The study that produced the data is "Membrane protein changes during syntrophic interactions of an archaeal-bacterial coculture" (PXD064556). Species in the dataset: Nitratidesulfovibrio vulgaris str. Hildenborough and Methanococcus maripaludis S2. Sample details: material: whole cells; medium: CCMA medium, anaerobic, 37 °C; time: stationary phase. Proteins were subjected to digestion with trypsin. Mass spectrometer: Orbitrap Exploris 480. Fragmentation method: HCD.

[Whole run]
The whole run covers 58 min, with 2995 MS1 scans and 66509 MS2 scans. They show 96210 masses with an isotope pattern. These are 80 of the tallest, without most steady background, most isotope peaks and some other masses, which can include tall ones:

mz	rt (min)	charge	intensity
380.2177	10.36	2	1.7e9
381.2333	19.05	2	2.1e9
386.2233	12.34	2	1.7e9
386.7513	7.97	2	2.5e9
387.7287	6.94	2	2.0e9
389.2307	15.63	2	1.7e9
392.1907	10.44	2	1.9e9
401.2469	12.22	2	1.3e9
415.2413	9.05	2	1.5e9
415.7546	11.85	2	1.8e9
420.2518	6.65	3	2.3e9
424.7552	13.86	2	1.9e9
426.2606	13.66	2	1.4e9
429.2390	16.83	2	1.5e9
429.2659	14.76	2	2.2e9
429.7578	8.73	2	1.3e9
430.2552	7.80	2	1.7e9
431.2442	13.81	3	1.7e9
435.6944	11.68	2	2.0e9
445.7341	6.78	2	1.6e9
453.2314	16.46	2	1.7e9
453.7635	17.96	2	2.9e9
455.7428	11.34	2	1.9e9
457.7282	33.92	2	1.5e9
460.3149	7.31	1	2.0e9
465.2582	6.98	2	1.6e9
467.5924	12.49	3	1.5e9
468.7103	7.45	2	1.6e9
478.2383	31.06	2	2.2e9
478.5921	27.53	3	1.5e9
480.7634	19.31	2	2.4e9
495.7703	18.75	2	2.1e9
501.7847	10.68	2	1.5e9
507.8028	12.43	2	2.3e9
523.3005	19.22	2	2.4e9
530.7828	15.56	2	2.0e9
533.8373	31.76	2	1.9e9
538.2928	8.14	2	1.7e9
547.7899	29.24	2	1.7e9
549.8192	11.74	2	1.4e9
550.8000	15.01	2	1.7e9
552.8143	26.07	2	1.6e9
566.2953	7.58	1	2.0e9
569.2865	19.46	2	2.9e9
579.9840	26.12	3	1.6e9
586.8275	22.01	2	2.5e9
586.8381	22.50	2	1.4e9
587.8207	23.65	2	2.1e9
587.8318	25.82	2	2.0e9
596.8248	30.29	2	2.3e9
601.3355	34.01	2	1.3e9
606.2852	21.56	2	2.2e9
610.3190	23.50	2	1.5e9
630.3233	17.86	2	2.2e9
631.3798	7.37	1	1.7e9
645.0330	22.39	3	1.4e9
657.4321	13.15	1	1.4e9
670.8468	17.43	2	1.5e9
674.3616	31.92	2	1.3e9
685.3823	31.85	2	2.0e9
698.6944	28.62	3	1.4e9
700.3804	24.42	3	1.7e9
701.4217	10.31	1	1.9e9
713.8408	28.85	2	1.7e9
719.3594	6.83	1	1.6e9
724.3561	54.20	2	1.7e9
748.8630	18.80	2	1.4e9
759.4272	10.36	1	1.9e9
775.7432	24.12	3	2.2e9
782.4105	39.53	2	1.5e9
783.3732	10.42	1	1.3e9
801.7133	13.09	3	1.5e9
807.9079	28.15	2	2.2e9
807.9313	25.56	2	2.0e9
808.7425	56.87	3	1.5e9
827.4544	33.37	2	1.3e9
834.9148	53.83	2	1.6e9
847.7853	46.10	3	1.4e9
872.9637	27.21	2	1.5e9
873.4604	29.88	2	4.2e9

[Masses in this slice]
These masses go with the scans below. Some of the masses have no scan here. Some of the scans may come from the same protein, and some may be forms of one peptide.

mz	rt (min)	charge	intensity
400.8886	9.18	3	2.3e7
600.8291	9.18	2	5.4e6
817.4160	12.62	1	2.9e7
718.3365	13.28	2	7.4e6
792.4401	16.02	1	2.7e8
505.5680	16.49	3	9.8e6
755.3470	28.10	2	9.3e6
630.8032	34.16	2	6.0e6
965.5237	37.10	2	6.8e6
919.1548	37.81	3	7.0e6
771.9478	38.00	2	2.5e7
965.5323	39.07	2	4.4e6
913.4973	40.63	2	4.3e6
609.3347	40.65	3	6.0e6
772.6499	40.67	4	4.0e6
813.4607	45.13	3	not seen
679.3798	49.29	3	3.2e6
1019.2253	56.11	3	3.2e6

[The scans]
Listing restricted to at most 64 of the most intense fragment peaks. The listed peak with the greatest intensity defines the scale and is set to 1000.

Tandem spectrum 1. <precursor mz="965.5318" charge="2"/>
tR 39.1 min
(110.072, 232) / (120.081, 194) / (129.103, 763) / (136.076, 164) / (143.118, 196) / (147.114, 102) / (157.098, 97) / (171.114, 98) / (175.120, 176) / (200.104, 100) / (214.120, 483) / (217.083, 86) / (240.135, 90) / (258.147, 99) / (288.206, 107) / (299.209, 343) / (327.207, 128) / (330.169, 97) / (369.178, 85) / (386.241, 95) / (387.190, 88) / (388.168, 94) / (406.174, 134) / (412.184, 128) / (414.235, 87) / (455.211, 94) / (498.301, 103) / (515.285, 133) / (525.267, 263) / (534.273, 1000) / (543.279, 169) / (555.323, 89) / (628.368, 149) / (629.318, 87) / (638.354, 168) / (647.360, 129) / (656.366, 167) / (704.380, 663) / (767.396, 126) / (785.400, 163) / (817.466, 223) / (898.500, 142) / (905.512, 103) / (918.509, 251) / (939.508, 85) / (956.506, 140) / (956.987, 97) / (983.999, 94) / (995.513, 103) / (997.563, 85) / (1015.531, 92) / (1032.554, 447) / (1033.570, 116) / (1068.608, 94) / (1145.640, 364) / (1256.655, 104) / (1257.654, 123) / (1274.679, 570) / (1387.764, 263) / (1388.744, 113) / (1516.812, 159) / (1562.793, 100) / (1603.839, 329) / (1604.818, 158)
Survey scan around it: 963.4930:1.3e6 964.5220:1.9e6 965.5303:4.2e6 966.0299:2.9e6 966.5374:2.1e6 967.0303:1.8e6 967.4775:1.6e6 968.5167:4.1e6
Rank 1: GVGLSEIELNTLGIKQAGM, probability 90%
Source protein: Archaeal glutamate synthase [NADPH] (gltB, Q6M137, Methanococcus maripaludis)
Fragment annotation:
mz,ion
129.103,a2
143.118,int(GL-CO)
157.098,b2
171.114,int(GL)
200.104,int(QA)
214.120,b3
217.083,int(SE)
240.135,int(GLS-H2O)
258.147,int(GLS)
299.209,a4
327.207,b4
330.169,int(LSE)
386.241,a5
387.190,int(GLSE)
388.168,y4-H2O
406.174,y4
414.235,b5
515.285,a6
525.267,b6-H2O
534.273,y5
543.279,b6
628.368,a7
638.354,b7-H2O
647.360,y6
656.366,b7
704.380,y7
767.396,b8-H2O
785.400,b8
817.466,y8
898.500,b9
918.509,y9
956.506,precursor-H2O(2+)
995.513,b10-NH3
1015.531,y10-NH3
1032.554,y10
1145.640,y11
1256.655,y12-H2O
1257.654,y12-NH3
1274.679,y12
1387.764,y13
1516.812,y14
1603.839,y15

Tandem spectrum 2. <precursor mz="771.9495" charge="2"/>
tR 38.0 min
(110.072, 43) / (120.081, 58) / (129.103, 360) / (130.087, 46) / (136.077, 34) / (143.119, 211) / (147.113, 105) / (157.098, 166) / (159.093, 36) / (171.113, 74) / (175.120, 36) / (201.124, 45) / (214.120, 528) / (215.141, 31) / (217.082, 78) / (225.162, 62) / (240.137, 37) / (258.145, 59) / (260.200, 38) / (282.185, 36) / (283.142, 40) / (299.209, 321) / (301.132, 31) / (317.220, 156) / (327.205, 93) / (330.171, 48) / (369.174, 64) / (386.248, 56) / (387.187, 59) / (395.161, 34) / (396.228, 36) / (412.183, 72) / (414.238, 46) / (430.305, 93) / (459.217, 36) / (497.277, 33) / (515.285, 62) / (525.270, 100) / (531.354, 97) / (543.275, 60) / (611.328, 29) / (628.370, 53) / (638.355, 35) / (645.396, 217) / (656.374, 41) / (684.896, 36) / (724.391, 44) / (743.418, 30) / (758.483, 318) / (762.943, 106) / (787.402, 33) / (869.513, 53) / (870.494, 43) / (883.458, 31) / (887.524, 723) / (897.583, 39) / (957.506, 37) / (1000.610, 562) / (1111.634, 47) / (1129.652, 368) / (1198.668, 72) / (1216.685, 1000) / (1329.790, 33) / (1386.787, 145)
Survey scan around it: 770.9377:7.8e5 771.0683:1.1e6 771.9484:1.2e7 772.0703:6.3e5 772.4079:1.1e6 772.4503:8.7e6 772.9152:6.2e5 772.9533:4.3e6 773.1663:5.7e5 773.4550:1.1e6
Against scan 1, the neutral mass is about 387.16 Da lighter. The peaks in common include scan 1's b2, b3, b4, b5 and b6. Shifted by that mass: that scan's y5 to 147.113 (y1 here), y6 to 260.200 (y2 here), y7 to 317.220 (y3 here), y8 to 430.305 (y4 here), y9 to 531.354 (y5 here).
Rank 1: GVGLSEIELNTLGIK, probability 99%
Source protein: Archaeal glutamate synthase [NADPH] (gltB, Q6M137, Methanococcus maripaludis)
Fragment annotation:
mz,ion
129.103,a2
130.087,y1-NH3
143.119,int(GL-CO)
147.113,y1
157.098,b2
171.113,int(GL)
201.124,int(LS)
214.120,b3
215.141,int(TL)
217.082,int(SE)
240.137,int(GLS-H2O)
258.145,int(GLS)
260.200,y2
299.209,y3-H2O
317.220,y3
327.205,b4
330.171,int(LSE)
387.187,int(GLSE)
396.228,b5-H2O
414.238,b5
430.305,y4
515.285,a6
525.270,b6-H2O
531.354,y5
543.275,b6
628.370,y6-NH3
638.355,b7-H2O
645.396,y6
684.896,y13-H2O(2+)
758.483,y7
762.943,precursor-H2O(2+)
869.513,y8-H2O
870.494,y8-NH3
887.524,y8
1000.610,y9
1111.634,y10-H2O
1129.652,y10
1198.668,y11-H2O
1216.685,y11
1386.787,y13

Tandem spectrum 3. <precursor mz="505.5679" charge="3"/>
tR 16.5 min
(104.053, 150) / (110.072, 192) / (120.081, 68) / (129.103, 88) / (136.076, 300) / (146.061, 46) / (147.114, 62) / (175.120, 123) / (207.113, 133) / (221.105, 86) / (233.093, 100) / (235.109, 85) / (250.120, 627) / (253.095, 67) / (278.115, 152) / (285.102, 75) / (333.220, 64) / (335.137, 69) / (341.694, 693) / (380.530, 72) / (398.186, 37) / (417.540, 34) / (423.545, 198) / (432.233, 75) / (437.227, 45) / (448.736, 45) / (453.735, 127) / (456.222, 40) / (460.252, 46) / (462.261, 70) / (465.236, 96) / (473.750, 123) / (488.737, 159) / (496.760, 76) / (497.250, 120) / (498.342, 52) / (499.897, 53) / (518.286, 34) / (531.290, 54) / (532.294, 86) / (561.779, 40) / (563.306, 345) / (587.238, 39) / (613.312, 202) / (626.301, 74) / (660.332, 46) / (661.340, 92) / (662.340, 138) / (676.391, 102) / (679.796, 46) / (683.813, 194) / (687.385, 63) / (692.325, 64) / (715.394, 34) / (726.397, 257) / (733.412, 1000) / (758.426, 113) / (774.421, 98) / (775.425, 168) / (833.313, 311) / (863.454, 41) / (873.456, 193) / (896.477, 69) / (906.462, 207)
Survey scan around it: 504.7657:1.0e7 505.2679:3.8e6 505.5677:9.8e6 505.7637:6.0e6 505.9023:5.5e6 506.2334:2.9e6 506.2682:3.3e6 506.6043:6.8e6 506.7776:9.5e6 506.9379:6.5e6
Rank 1: MDEERGDFGFRR, probability 90%
Source protein: AB hydrolase-1 domain-containing protein (DVU_3157, Q726F1, Nitratidesulfovibrio vulgaris)
Fragment annotation:
mz,ion
104.053,M immonium
120.081,F immonium
175.120,y1
341.694,y5(2+)
380.530,y9(3+)
423.545,y10(3+)
496.760,y8-H2O(2+)
497.250,y8-NH3(2+)
499.897,precursor-NH3(3+)
518.286,y4-NH3
561.779,y9-NH3(2+)
626.301,y10-NH3(2+)
683.813,y11-NH3(2+)
692.325,y11(2+)
833.313,b7

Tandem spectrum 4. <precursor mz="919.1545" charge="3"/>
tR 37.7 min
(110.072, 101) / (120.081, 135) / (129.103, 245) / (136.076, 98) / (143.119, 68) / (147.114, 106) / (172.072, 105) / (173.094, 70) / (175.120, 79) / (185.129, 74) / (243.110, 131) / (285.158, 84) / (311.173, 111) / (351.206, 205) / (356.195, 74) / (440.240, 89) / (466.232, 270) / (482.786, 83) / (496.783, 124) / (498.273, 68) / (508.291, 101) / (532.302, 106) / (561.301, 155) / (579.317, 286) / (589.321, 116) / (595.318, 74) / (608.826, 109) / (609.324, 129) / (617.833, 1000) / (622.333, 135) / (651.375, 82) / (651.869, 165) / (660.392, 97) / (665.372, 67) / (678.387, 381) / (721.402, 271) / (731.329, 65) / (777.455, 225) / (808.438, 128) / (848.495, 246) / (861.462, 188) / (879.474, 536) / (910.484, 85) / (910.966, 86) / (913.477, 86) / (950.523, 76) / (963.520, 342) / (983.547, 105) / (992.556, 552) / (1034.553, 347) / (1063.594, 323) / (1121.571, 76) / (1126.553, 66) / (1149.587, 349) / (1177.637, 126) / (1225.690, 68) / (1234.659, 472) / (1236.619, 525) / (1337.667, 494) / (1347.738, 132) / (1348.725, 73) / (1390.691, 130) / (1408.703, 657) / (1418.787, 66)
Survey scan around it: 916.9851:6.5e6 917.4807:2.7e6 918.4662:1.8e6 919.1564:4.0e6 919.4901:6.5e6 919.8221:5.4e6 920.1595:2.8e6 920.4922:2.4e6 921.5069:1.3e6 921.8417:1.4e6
Rank 1: ISAVHNVSAIANGIATSDADAVVIDGFK, probability 99%
Source protein: Archaeal glutamate synthase [NADPH] (gltB, Q6M137, Methanococcus maripaludis)
Fragment annotation:
mz,ion
110.072,H immonium
120.081,F immonium
129.103,y1-H2O
147.114,y1
172.072,int(NG)
173.094,int(AT)
185.129,int(AI)
243.110,int(ANG)
285.158,int(NGI)
351.206,y3
356.195,int(IANG)
440.240,b9(2+)
466.232,y4
496.783,b10(2+)
508.291,b5
532.302,b11(2+)
561.301,y5-H2O
579.317,y5
589.321,b12(2+)
608.826,b13-H2O(2+)
609.324,b13-NH3(2+)
617.833,b13(2+)
622.333,b6
665.372,b14-H2O(2+)
678.387,y6
721.402,b7
777.455,y7
808.438,b8
848.495,y8
861.462,b9-H2O
879.474,b9
913.477,precursor-NH3(3+)
963.520,y9
992.556,b10
1034.553,y10
1063.594,b11
1149.587,y11
1177.637,b12
1234.659,b13
1236.619,y12
1337.667,y13
1347.738,b14
1390.691,y14-H2O
1408.703,y14
1418.787,b15

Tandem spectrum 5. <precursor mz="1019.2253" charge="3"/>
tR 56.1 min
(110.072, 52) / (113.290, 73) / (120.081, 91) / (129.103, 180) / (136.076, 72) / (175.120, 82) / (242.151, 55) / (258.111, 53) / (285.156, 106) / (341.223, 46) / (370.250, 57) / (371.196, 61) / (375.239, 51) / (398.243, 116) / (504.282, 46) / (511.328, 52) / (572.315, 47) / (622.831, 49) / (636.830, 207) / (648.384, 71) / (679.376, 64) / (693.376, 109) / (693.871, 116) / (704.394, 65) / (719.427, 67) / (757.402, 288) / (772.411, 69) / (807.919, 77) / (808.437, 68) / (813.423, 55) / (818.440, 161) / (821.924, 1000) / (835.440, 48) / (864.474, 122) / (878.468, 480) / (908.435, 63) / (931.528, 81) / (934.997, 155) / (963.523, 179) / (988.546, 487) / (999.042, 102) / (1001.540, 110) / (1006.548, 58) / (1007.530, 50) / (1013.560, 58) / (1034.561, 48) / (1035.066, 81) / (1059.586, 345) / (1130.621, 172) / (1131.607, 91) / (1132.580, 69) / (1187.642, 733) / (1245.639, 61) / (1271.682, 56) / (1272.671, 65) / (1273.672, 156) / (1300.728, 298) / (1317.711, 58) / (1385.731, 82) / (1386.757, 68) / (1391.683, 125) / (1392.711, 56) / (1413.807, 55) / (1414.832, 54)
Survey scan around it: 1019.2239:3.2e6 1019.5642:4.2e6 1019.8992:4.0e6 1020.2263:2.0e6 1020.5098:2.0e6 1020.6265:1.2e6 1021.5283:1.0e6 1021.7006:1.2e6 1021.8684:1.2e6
Rank 1: VANLIHAWTHEIQELLGAAGINSIESLR, probability 99%
Source protein: Archaeal glutamate synthase [NADPH] (gltB, Q6M137, Methanococcus maripaludis)
Fragment annotation:
mz,ion
110.072,H immonium
175.120,y1
242.151,int(IQ)
258.111,int(QE)
285.156,b3
341.223,int(NLI)
370.250,a4
371.196,int(EIQ)
375.239,y3
398.243,b4
504.282,y4
511.328,b5
572.315,b10(2+)
636.830,b11(2+)
648.384,b6
693.376,b12(2+)
704.394,y6
719.427,b7
757.402,b13(2+)
813.423,b14-NH3(2+)
818.440,y7
821.924,b14(2+)
878.468,b15(2+)
931.528,y8
934.997,b16(2+)
963.523,b17(2+)
988.546,y9
999.042,b18(2+)
1006.548,b9
1013.560,precursor-NH3(3+)
1034.561,b19(2+)
1035.066,b19(2+)+i
1059.586,y10
1130.621,y11
1187.642,y12
1272.671,b11
1300.728,y13
1385.731,b12
1413.807,y14

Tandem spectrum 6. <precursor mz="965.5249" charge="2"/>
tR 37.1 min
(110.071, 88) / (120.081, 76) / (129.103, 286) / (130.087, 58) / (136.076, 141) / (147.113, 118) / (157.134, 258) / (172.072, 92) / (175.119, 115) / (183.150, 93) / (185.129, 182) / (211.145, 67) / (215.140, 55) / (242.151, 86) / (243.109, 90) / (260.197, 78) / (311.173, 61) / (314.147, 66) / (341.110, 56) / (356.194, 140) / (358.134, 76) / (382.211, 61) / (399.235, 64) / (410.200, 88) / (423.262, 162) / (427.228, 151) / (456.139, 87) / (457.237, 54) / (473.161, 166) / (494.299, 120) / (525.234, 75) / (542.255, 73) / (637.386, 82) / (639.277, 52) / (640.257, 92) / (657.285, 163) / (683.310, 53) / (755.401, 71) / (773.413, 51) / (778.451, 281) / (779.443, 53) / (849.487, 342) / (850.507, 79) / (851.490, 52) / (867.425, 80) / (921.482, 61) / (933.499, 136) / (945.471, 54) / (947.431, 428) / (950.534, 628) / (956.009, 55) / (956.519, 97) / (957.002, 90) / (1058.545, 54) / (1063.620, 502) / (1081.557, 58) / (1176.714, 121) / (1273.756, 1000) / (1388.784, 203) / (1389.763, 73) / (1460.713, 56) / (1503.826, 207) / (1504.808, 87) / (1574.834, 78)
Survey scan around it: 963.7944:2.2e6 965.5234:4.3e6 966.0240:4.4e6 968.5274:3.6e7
Rank 1: AIGNADDPILTAGNLAYLK, probability 99%
Source protein: AB hydrolase-1 domain-containing protein (DVU_3157, Q726F1, Nitratidesulfovibrio vulgaris)
Fragment annotation:
mz,ion
129.103,y1-H2O
130.087,y1-NH3
136.076,Y immonium
147.113,y1
157.134,a2
172.072,int(GN)
183.150,int(PI-CO)
185.129,b2
211.145,int(PI)
215.140,int(LT)
242.151,b3
243.109,int(GNA)
260.197,y2
356.194,b4
358.134,int(GNAD)
399.235,a5
423.262,y3
427.228,b5
494.299,y4
525.234,b6-NH3
542.255,b6
637.386,y12(2+)
639.277,b7-H2O
640.257,b7-NH3
657.285,b7
778.451,y7
849.487,y8
867.425,b9
921.482,y18-NH3(2+)
933.499,y9-NH3
950.534,y9
956.519,precursor-H2O(2+)
957.002,precursor-NH3(2+)
1063.620,y10
1081.557,b11
1176.714,y11
1273.756,y12
1388.784,y13
1503.826,y14
1574.834,y15

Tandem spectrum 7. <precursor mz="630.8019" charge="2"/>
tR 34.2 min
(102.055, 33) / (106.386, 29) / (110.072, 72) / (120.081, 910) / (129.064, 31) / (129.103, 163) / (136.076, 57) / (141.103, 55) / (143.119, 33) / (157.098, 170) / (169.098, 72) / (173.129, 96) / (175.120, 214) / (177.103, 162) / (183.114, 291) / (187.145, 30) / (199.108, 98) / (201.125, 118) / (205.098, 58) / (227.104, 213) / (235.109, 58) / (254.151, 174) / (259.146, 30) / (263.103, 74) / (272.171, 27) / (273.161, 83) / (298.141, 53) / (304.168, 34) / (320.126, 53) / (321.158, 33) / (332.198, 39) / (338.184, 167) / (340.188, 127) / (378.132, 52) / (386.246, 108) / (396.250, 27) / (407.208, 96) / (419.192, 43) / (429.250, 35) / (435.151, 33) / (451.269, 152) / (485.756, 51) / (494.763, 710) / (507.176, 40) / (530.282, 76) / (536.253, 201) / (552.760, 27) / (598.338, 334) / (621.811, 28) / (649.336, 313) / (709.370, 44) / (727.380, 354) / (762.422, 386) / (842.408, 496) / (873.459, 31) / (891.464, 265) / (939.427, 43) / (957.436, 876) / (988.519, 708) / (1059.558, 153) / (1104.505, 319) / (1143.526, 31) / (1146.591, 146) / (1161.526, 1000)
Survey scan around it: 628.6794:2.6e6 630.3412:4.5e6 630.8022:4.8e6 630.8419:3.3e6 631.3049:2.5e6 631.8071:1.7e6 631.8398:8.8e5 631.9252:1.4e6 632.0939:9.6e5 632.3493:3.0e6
Rank 1: VGFDDEFLYR, probability 99%
Source protein: AB hydrolase-1 domain-containing protein (DVU_3157, Q726F1, Nitratidesulfovibrio vulgaris)
Fragment annotation:
mz,ion
102.055,E immonium
120.081,F immonium
129.103,a2
136.076,Y immonium
157.098,b2
175.120,y1
177.103,int(GF-CO)
205.098,int(GF)
235.109,int(FD-CO)
263.103,int(FD)
304.168,b3
320.126,int(GFD)
321.158,y2-NH3
338.184,y2
378.132,int(FDD)
419.192,b4
435.151,int(GFDD)
451.269,y3
507.176,int(FDDE)
552.760,y8(2+)
598.338,y4
709.370,y5-H2O
727.380,y5
842.408,y6
939.427,y7-H2O
957.436,y7
1104.505,y8
1143.526,y9-H2O
1161.526,y9
Another precursor seems to contribute: LSAPELLETMR, charge 2, m/z 630.34; its peaks: b2 201.125, y3 407.208, y4 536.253, y5 649.336, y6 762.422, y7 891.464, y8 988.519, y9 1059.558, y10 1146.591

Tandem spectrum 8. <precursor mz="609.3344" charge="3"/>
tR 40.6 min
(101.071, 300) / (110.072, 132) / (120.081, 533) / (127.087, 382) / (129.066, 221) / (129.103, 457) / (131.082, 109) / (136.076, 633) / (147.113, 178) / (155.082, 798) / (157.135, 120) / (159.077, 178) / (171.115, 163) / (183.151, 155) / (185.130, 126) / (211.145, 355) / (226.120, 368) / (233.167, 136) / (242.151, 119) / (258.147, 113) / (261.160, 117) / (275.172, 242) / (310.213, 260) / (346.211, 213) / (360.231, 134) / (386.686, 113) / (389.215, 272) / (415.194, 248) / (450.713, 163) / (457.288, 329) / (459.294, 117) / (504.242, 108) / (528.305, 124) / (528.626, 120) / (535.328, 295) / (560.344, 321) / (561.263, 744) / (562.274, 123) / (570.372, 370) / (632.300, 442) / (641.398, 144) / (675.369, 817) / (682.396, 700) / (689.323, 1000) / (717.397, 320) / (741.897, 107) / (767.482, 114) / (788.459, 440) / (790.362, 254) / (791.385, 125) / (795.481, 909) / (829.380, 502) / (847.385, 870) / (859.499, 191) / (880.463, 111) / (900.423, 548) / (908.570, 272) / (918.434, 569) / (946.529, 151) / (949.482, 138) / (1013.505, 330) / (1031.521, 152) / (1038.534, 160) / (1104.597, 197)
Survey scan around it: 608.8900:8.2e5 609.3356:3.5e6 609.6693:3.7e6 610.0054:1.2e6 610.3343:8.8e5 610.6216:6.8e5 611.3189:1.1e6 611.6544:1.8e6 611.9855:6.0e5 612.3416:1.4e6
Rank 1: GPAPLVFIIAGTGAGDNAGK, probability 99%
Source protein: AB hydrolase-1 domain-containing protein (DVU_3157, Q726F1, Nitratidesulfovibrio vulgaris)
Fragment annotation:
mz,ion
101.071,int(AG-CO)
120.081,F immonium
127.087,a2
129.066,int(AG)
129.103,y1-H2O
131.082,int(GT-CO)
147.113,y1
155.082,b2
157.135,int(IA-CO)
159.077,int(GT)
183.151,int(PL-CO)
185.130,int(IA)
211.145,int(PL)
226.120,b3
233.167,int(FI-CO)
242.151,int(IAG)
258.147,y3-NH3
261.160,int(FI)
275.172,y3
310.213,int(PLV)
360.231,int(LVF)
386.686,y9-H2O(2+)
389.215,y4
415.194,y10-H2O(2+)
450.713,y11-H2O(2+)
504.242,y5
535.328,b6
561.263,y6
632.300,y7
682.396,b7
689.323,y8
767.482,a8
790.362,y9
795.481,b8
829.380,y10-H2O
847.385,y10
900.423,y11-H2O
908.570,b9
918.434,y11
1013.505,y12-H2O
1031.521,y12

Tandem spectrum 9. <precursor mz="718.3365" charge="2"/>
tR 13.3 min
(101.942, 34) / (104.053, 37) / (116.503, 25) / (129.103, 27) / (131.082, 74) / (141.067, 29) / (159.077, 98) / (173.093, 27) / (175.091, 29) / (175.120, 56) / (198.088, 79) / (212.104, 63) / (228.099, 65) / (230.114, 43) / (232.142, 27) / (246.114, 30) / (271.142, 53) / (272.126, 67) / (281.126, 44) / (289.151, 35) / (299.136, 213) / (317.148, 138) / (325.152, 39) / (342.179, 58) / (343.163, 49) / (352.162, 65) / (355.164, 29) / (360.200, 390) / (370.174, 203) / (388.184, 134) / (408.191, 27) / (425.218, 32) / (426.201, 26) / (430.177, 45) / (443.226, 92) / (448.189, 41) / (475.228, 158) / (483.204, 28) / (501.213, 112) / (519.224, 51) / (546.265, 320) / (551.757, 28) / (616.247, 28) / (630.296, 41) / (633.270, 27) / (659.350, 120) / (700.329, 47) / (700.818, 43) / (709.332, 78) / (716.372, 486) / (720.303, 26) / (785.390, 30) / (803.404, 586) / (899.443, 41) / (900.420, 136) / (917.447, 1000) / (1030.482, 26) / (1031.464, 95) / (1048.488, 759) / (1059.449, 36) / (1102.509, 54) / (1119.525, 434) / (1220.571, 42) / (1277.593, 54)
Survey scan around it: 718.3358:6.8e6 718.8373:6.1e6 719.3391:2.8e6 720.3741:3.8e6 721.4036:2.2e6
Rank 1: ASGTAMNSGLADGGAR, probability 99%
Source protein: AB hydrolase-1 domain-containing protein (DVU_3157, Q726F1, Nitratidesulfovibrio vulgaris)
Fragment annotation:
mz,ion
104.053,M immonium
131.082,a2
141.067,b2-H2O
159.077,b2
173.093,int(TA)
175.120,y1
198.088,b3-H2O
212.104,int(GTA-H2O)
230.114,int(GTA)
289.151,a4
299.136,b4-H2O
317.148,b4
360.200,y4
370.174,b5-H2O
388.184,b5
475.228,y5
501.213,b6-H2O
519.224,b6
546.265,y6
551.757,y12-NH3(2+)
616.247,b7-NH3
630.296,y14-H2O(2+)
633.270,b7
659.350,y7
709.332,precursor-H2O(2+)
716.372,y8
720.303,b8
785.390,y9-H2O
803.404,y9
899.443,y10-H2O
900.420,y10-NH3
917.447,y10
1030.482,y11-H2O
1031.464,y11-NH3
1048.488,y11
1059.449,b12-NH3
1102.509,y12-NH3
1119.525,y12
1220.571,y13
1277.593,y14

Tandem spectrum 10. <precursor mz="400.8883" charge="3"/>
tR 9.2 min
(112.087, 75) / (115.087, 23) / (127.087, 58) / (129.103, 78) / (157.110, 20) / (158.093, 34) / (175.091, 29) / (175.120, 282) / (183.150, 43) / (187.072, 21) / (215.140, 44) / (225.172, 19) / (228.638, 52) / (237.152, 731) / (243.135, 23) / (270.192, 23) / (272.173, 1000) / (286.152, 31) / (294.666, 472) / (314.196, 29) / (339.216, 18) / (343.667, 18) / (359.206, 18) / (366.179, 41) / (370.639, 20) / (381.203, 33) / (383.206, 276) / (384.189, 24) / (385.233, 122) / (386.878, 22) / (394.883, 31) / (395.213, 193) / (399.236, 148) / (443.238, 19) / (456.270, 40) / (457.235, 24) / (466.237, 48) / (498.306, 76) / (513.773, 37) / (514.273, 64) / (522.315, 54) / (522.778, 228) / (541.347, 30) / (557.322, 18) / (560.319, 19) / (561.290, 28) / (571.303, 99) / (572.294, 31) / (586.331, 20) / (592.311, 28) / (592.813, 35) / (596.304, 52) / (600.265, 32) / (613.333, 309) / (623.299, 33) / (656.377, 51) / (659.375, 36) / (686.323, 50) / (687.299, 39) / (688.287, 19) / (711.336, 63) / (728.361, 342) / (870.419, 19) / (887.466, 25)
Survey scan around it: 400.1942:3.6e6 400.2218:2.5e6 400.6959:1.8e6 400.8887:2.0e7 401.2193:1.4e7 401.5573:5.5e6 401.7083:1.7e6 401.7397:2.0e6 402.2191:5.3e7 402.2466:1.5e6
Rank 1: RLEVDDAARR, probability 99%
Source protein: Archaeal glutamate synthase [NADPH] (gltB, Q6M137, Methanococcus maripaludis)
Fragment annotation:
mz,ion
112.087,R-NH3 immonium
127.087,b2-NH3(2+)
157.110,y1-H2O
158.093,y1-NH3
175.120,y1
187.072,int(DA)
215.140,int(LE-CO)
228.638,y4-NH3(2+)
237.152,y4(2+)
243.135,int(LE)
270.192,b2
286.152,y5-NH3(2+)
294.666,y5(2+)
314.196,y2-NH3
343.667,y6-NH3(2+)
385.233,y3-NH3
394.883,precursor-H2O(3+)
395.213,precursor-NH3(3+)
399.236,b3
456.270,y4-NH3
457.235,y8-H2O(2+)
466.237,y8(2+)
498.306,b4
513.773,b9(2+)
522.778,y9(2+)
571.303,y5-NH3
596.304,b5-NH3
613.333,b5
686.323,y6-NH3
711.336,b6-NH3
728.361,b6

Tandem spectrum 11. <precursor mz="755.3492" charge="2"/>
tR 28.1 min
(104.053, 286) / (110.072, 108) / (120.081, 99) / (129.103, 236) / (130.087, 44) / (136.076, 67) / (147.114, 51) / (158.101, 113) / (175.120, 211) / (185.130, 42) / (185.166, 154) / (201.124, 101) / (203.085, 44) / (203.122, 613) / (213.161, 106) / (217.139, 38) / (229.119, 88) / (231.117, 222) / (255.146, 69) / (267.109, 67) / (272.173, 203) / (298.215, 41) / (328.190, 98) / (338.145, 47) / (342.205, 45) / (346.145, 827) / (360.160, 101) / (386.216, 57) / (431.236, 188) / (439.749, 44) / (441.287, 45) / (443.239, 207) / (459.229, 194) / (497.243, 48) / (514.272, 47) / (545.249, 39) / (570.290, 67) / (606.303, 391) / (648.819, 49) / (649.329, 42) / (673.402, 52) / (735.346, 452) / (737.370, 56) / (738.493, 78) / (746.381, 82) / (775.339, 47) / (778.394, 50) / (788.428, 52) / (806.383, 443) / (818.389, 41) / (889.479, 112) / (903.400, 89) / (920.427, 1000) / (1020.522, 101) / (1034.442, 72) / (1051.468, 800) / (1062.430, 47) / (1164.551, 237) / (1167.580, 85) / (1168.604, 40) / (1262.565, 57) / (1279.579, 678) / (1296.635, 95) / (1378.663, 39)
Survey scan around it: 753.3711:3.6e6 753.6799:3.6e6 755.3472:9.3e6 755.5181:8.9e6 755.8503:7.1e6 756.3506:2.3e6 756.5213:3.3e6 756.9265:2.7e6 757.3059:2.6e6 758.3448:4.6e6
Rank 1: MVDLMNAEYGNPR, probability 99%
Source protein: AB hydrolase-1 domain-containing protein (DVU_3157, Q726F1, Nitratidesulfovibrio vulgaris)
Fragment annotation:
mz,ion
104.053,M immonium
136.076,Y immonium
175.120,y1
201.124,int(DL-CO)
203.122,a2
229.119,int(DL)
231.117,b2
255.146,y2-NH3
272.173,y2
328.190,int(VDL)
346.145,b3
360.160,int(DLM)
386.216,y3
431.236,a4
443.239,y4
459.229,b4
606.303,y5
735.346,y6
806.383,y7
903.400,y8-NH3
920.427,y8
1034.442,y9-NH3
1051.468,y9
1164.551,y10
1279.579,y11

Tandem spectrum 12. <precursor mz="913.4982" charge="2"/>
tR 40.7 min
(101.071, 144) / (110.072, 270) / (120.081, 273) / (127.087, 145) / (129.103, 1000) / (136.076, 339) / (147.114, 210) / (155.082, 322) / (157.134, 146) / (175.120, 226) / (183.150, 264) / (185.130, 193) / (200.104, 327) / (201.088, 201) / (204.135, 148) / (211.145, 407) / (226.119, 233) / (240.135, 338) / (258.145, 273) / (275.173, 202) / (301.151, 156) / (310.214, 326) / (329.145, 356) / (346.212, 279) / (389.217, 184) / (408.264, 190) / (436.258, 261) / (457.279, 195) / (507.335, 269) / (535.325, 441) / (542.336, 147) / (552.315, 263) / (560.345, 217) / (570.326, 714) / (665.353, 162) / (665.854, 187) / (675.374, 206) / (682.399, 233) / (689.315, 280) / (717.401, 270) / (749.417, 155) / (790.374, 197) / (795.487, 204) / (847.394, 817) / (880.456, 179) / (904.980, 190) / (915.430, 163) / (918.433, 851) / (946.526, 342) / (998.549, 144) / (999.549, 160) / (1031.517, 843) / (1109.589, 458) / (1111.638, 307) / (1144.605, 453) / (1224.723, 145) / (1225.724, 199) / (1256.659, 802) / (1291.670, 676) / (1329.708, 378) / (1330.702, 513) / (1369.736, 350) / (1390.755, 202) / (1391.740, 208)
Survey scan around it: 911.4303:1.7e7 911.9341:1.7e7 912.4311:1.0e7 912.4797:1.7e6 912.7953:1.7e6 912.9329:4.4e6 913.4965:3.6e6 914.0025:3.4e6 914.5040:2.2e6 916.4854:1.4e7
The same neutral mass as scan 8, at another charge and at about the same time. Shared peaks include that scan's b8, y1, y3, y4, y9, y10, y11 and y12.
Rank 1: GPAPLVFIIAGTGAGDNAGK, probability 99%
Source protein: AB hydrolase-1 domain-containing protein (DVU_3157, Q726F1, Nitratidesulfovibrio vulgaris)
Fragment annotation:
mz,ion
120.081,F immonium
127.087,a2
129.103,y1-H2O
147.114,y1
155.082,b2
204.135,y2
226.119,b3
258.145,y3-NH3
275.173,y3
310.214,int(PLV)
389.217,y4
408.264,a5
436.258,b5
507.335,a6
535.325,b6
682.399,b7
790.374,y9
795.487,b8
847.394,y10
904.980,precursor-NH3(2+)
918.433,y11
1031.517,y12
1144.605,y13
1291.670,y14

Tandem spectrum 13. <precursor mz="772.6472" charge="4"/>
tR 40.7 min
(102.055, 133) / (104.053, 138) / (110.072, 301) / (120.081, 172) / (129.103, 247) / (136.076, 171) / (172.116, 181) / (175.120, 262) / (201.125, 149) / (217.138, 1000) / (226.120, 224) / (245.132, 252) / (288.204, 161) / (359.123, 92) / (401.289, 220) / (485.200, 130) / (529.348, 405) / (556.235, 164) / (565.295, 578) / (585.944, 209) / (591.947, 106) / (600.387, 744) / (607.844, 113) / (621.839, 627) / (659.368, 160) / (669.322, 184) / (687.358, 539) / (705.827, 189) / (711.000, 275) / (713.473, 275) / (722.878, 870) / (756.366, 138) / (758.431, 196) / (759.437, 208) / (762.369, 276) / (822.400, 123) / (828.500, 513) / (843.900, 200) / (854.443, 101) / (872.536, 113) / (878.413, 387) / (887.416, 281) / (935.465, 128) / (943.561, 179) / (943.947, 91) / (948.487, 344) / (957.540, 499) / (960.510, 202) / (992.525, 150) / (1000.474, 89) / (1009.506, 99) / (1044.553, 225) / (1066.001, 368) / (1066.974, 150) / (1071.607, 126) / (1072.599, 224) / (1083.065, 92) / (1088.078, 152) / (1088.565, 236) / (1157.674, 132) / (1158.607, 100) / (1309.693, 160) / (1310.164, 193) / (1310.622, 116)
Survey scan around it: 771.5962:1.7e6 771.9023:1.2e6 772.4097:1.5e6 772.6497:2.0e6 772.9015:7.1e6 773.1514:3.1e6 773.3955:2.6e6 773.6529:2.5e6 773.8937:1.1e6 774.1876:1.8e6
Rank 1: MIPQGSDAISPAPHHDIYSIEDLAQLIR, probability 99%
Source protein: Archaeal glutamate synthase [NADPH] (gltB, Q6M137, Methanococcus maripaludis)
Fragment annotation:
mz,ion
102.055,E immonium
104.053,M immonium
110.072,H immonium
136.076,Y immonium
175.120,y1
201.125,int(IS)
217.138,a2
226.120,int(PQ)
245.132,b2
288.204,y2
401.289,y3
485.200,int(PQGSD)
529.348,y4
556.235,int(PQGSDA)
600.387,y5
687.358,y25(4+)
713.473,y6
828.500,y7
854.443,y23(3+)
948.487,y26(3+)
957.540,y8
960.510,y16(2+)
1000.474,b10
1044.553,y18(2+)
1088.078,y19(2+)
Another precursor seems to contribute: AGDDIEAIVWLQGR, charge 2, m/z 771.90; its peaks: b4 359.123, y5 659.368, y6 758.431, y9 1071.607

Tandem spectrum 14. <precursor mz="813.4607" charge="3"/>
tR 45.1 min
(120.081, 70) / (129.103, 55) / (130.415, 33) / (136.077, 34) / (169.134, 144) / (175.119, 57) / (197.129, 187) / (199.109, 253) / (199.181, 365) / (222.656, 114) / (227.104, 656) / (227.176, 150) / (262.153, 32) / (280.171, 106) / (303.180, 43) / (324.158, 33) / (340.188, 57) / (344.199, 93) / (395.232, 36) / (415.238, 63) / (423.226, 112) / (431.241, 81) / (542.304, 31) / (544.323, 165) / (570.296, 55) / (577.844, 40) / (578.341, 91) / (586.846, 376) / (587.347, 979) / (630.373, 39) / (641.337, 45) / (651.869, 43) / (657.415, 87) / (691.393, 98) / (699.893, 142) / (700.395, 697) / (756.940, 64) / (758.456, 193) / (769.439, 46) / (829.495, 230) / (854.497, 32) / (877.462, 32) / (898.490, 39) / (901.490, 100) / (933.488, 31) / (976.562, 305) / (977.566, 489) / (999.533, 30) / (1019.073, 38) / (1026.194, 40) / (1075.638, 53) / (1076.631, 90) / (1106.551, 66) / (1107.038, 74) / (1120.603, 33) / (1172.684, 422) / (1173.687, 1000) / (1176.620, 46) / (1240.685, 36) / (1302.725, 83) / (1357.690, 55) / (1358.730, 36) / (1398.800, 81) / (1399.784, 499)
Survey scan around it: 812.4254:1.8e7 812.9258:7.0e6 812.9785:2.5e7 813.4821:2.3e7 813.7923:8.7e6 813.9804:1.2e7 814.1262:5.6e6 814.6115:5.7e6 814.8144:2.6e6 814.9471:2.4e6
Rank 1: VFRDNVGIPIEVAIAAVDDRLR, probability 90%
Source protein: Archaeal glutamate synthase [NADPH] (gltB, Q6M137, Methanococcus maripaludis)
Fragment annotation:
mz,ion
120.081,F immonium
175.119,y1
222.656,y3(2+)
280.171,y4(2+)
542.304,y4-NH3
769.439,y14(2+)
854.497,y16(2+)
901.490,b8
1240.685,b11
Another precursor seems to contribute: IIPEPVFATILQAGR, charge 2, m/z 812.98; its peaks: b2 227.176, y3 303.180, y5 544.323, y7 758.456, y8 829.495, y9 976.562, y11 1172.684

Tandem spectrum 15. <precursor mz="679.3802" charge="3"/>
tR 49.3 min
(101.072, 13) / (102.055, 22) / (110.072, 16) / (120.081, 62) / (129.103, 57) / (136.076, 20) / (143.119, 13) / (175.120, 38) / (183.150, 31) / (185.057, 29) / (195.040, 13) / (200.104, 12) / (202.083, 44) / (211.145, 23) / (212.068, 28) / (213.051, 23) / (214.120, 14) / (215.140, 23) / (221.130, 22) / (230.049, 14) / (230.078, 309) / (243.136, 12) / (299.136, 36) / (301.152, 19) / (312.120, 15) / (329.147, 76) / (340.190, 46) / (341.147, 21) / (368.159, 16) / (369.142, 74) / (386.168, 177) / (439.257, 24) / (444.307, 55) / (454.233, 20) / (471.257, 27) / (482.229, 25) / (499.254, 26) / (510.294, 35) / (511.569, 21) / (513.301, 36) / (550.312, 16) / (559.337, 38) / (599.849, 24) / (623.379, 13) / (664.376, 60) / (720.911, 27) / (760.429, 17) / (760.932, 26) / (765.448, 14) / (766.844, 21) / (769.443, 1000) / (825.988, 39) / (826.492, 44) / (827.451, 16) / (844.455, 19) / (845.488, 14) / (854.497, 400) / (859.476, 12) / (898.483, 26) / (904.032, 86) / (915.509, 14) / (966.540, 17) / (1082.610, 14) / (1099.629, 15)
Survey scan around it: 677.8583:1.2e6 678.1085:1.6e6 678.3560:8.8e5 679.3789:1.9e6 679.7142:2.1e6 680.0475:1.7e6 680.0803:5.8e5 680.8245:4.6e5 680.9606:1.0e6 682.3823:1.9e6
Relative to scan 14, this peptide measures about 402.24 Da lighter. Recurring here: that scan's y1, y14(2+) and y16(2+). Moved by the same mass: that scan's b8 to 499.254 (b5 here).
Rank 1: DNVGIPIEVAIAAVDDRLR, probability 99%
Source protein: Archaeal glutamate synthase [NADPH] (gltB, Q6M137, Methanococcus maripaludis)
Fragment annotation:
mz,ion
102.055,E immonium
175.120,y1
183.150,int(IP-CO)
202.083,a2
211.145,int(IP)
212.068,b2-H2O
213.051,b2-NH3
214.120,int(NV)
215.140,int(IE-CO)
230.078,b2
243.136,int(IE)
301.152,a3
312.120,b3-NH3
329.147,b3
340.190,int(PIE)
368.159,b4-H2O
369.142,b4-NH3
386.168,b4
439.257,int(PIEV)
444.307,y3
471.257,a5
482.229,b5-NH3
499.254,b5
510.294,int(PIEVA)
550.312,y10(2+)
559.337,y4
599.849,y11(2+)
623.379,int(PIEVAI)
664.376,y12(2+)
720.911,y13(2+)
760.429,y14-H2O(2+)
760.932,y14-NH3(2+)
769.443,y14(2+)
825.988,y15(2+)
826.492,y15(2+)+i
827.451,y7-NH3
845.488,y16-H2O(2+)
854.497,y16(2+)
898.483,y8-NH3
904.032,y17(2+)
915.509,y8
1082.610,y10-NH3
1099.629,y10

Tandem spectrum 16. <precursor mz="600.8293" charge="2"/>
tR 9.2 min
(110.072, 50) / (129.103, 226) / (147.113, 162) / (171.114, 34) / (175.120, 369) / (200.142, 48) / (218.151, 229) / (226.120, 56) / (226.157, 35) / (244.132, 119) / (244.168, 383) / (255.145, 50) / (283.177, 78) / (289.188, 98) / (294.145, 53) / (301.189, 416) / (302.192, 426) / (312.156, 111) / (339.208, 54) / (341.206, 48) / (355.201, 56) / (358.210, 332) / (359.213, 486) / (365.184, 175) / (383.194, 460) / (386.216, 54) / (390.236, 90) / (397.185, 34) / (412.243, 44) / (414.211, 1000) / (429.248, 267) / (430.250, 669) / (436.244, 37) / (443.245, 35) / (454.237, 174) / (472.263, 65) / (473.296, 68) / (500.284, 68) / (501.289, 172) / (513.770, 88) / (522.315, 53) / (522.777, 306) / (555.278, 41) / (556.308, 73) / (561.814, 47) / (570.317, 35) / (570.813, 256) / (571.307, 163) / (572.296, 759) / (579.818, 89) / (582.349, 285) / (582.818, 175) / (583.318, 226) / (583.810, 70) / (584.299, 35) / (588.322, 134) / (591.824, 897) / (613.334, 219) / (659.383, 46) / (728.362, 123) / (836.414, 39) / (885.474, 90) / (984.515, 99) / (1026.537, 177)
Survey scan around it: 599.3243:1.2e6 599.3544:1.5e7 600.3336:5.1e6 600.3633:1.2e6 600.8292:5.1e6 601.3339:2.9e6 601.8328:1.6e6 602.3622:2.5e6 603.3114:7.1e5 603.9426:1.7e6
The same neutral mass as scan 10, at another charge and at about the same time. Shared peaks include that scan's b5, b6, b9(2+), y1 and y9(2+).
Rank 1: RLEVDDAARR, probability 90%
Source protein: Archaeal glutamate synthase [NADPH] (gltB, Q6M137, Methanococcus maripaludis)
Fragment annotation:
mz,ion
175.120,y1
414.211,int(DAAR)
473.296,y4
513.770,b9(2+)
522.777,y9(2+)
570.317,y5-H2O
588.322,y5
591.824,precursor-H2O(2+)
613.334,b5
728.362,b6
1026.537,b9

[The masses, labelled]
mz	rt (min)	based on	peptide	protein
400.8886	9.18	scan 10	RLEVDDAARR	gltB
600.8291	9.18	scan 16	RLEVDDAARR	gltB
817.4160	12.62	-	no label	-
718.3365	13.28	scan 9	ASGTAMNSGLADGGAR	AB hydrolase-1 domain-containing protein (Q726F1)
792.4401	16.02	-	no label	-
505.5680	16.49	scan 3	MDEERGDFGFRR	AB hydrolase-1 domain-containing protein (Q726F1)
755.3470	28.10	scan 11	MVDLMNAEYGNPR	AB hydrolase-1 domain-containing protein (Q726F1)
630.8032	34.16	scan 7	VGFDDEFLYR	AB hydrolase-1 domain-containing protein (Q726F1)
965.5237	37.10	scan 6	AIGNADDPILTAGNLAYLK	AB hydrolase-1 domain-containing protein (Q726F1)
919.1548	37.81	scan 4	ISAVHNVSAIANGIATSDADAVVIDGFK	gltB
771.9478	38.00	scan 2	GVGLSEIELNTLGIK	gltB
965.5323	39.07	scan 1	GVGLSEIELNTLGIKQAGM	gltB
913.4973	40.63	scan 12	GPAPLVFIIAGTGAGDNAGK	AB hydrolase-1 domain-containing protein (Q726F1)
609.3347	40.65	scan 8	GPAPLVFIIAGTGAGDNAGK	AB hydrolase-1 domain-containing protein (Q726F1)
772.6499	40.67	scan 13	MIPQGSDAISPAPHHDIYSIEDLAQLIR	gltB
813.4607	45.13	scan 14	VFRDNVGIPIEVAIAAVDDRLR	gltB
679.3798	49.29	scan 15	DNVGIPIEVAIAAVDDRLR	gltB
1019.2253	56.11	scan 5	VANLIHAWTHEIQELLGAAGINSIESLR	gltB

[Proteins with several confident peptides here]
- Scans 1, 2, 4, 5, 10, 13, 14, 15 and 16: 8 peptides of Archaeal glutamate synthase [NADPH] (gltB, Q6M137, Methanococcus maripaludis). These scans cover residues 277-304, 320-347, 356-377, 447-484 and 492-510 of its 510 residues.
- Scans 3, 6, 7, 8, 9, 11 and 12: 6 peptides of AB hydrolase-1 domain-containing protein (DVU_3157, Q726F1, Nitratidesulfovibrio vulgaris). These scans cover residues 122-141, 225-236, 287-296, 406-424 and 452-480 of its 480 residues.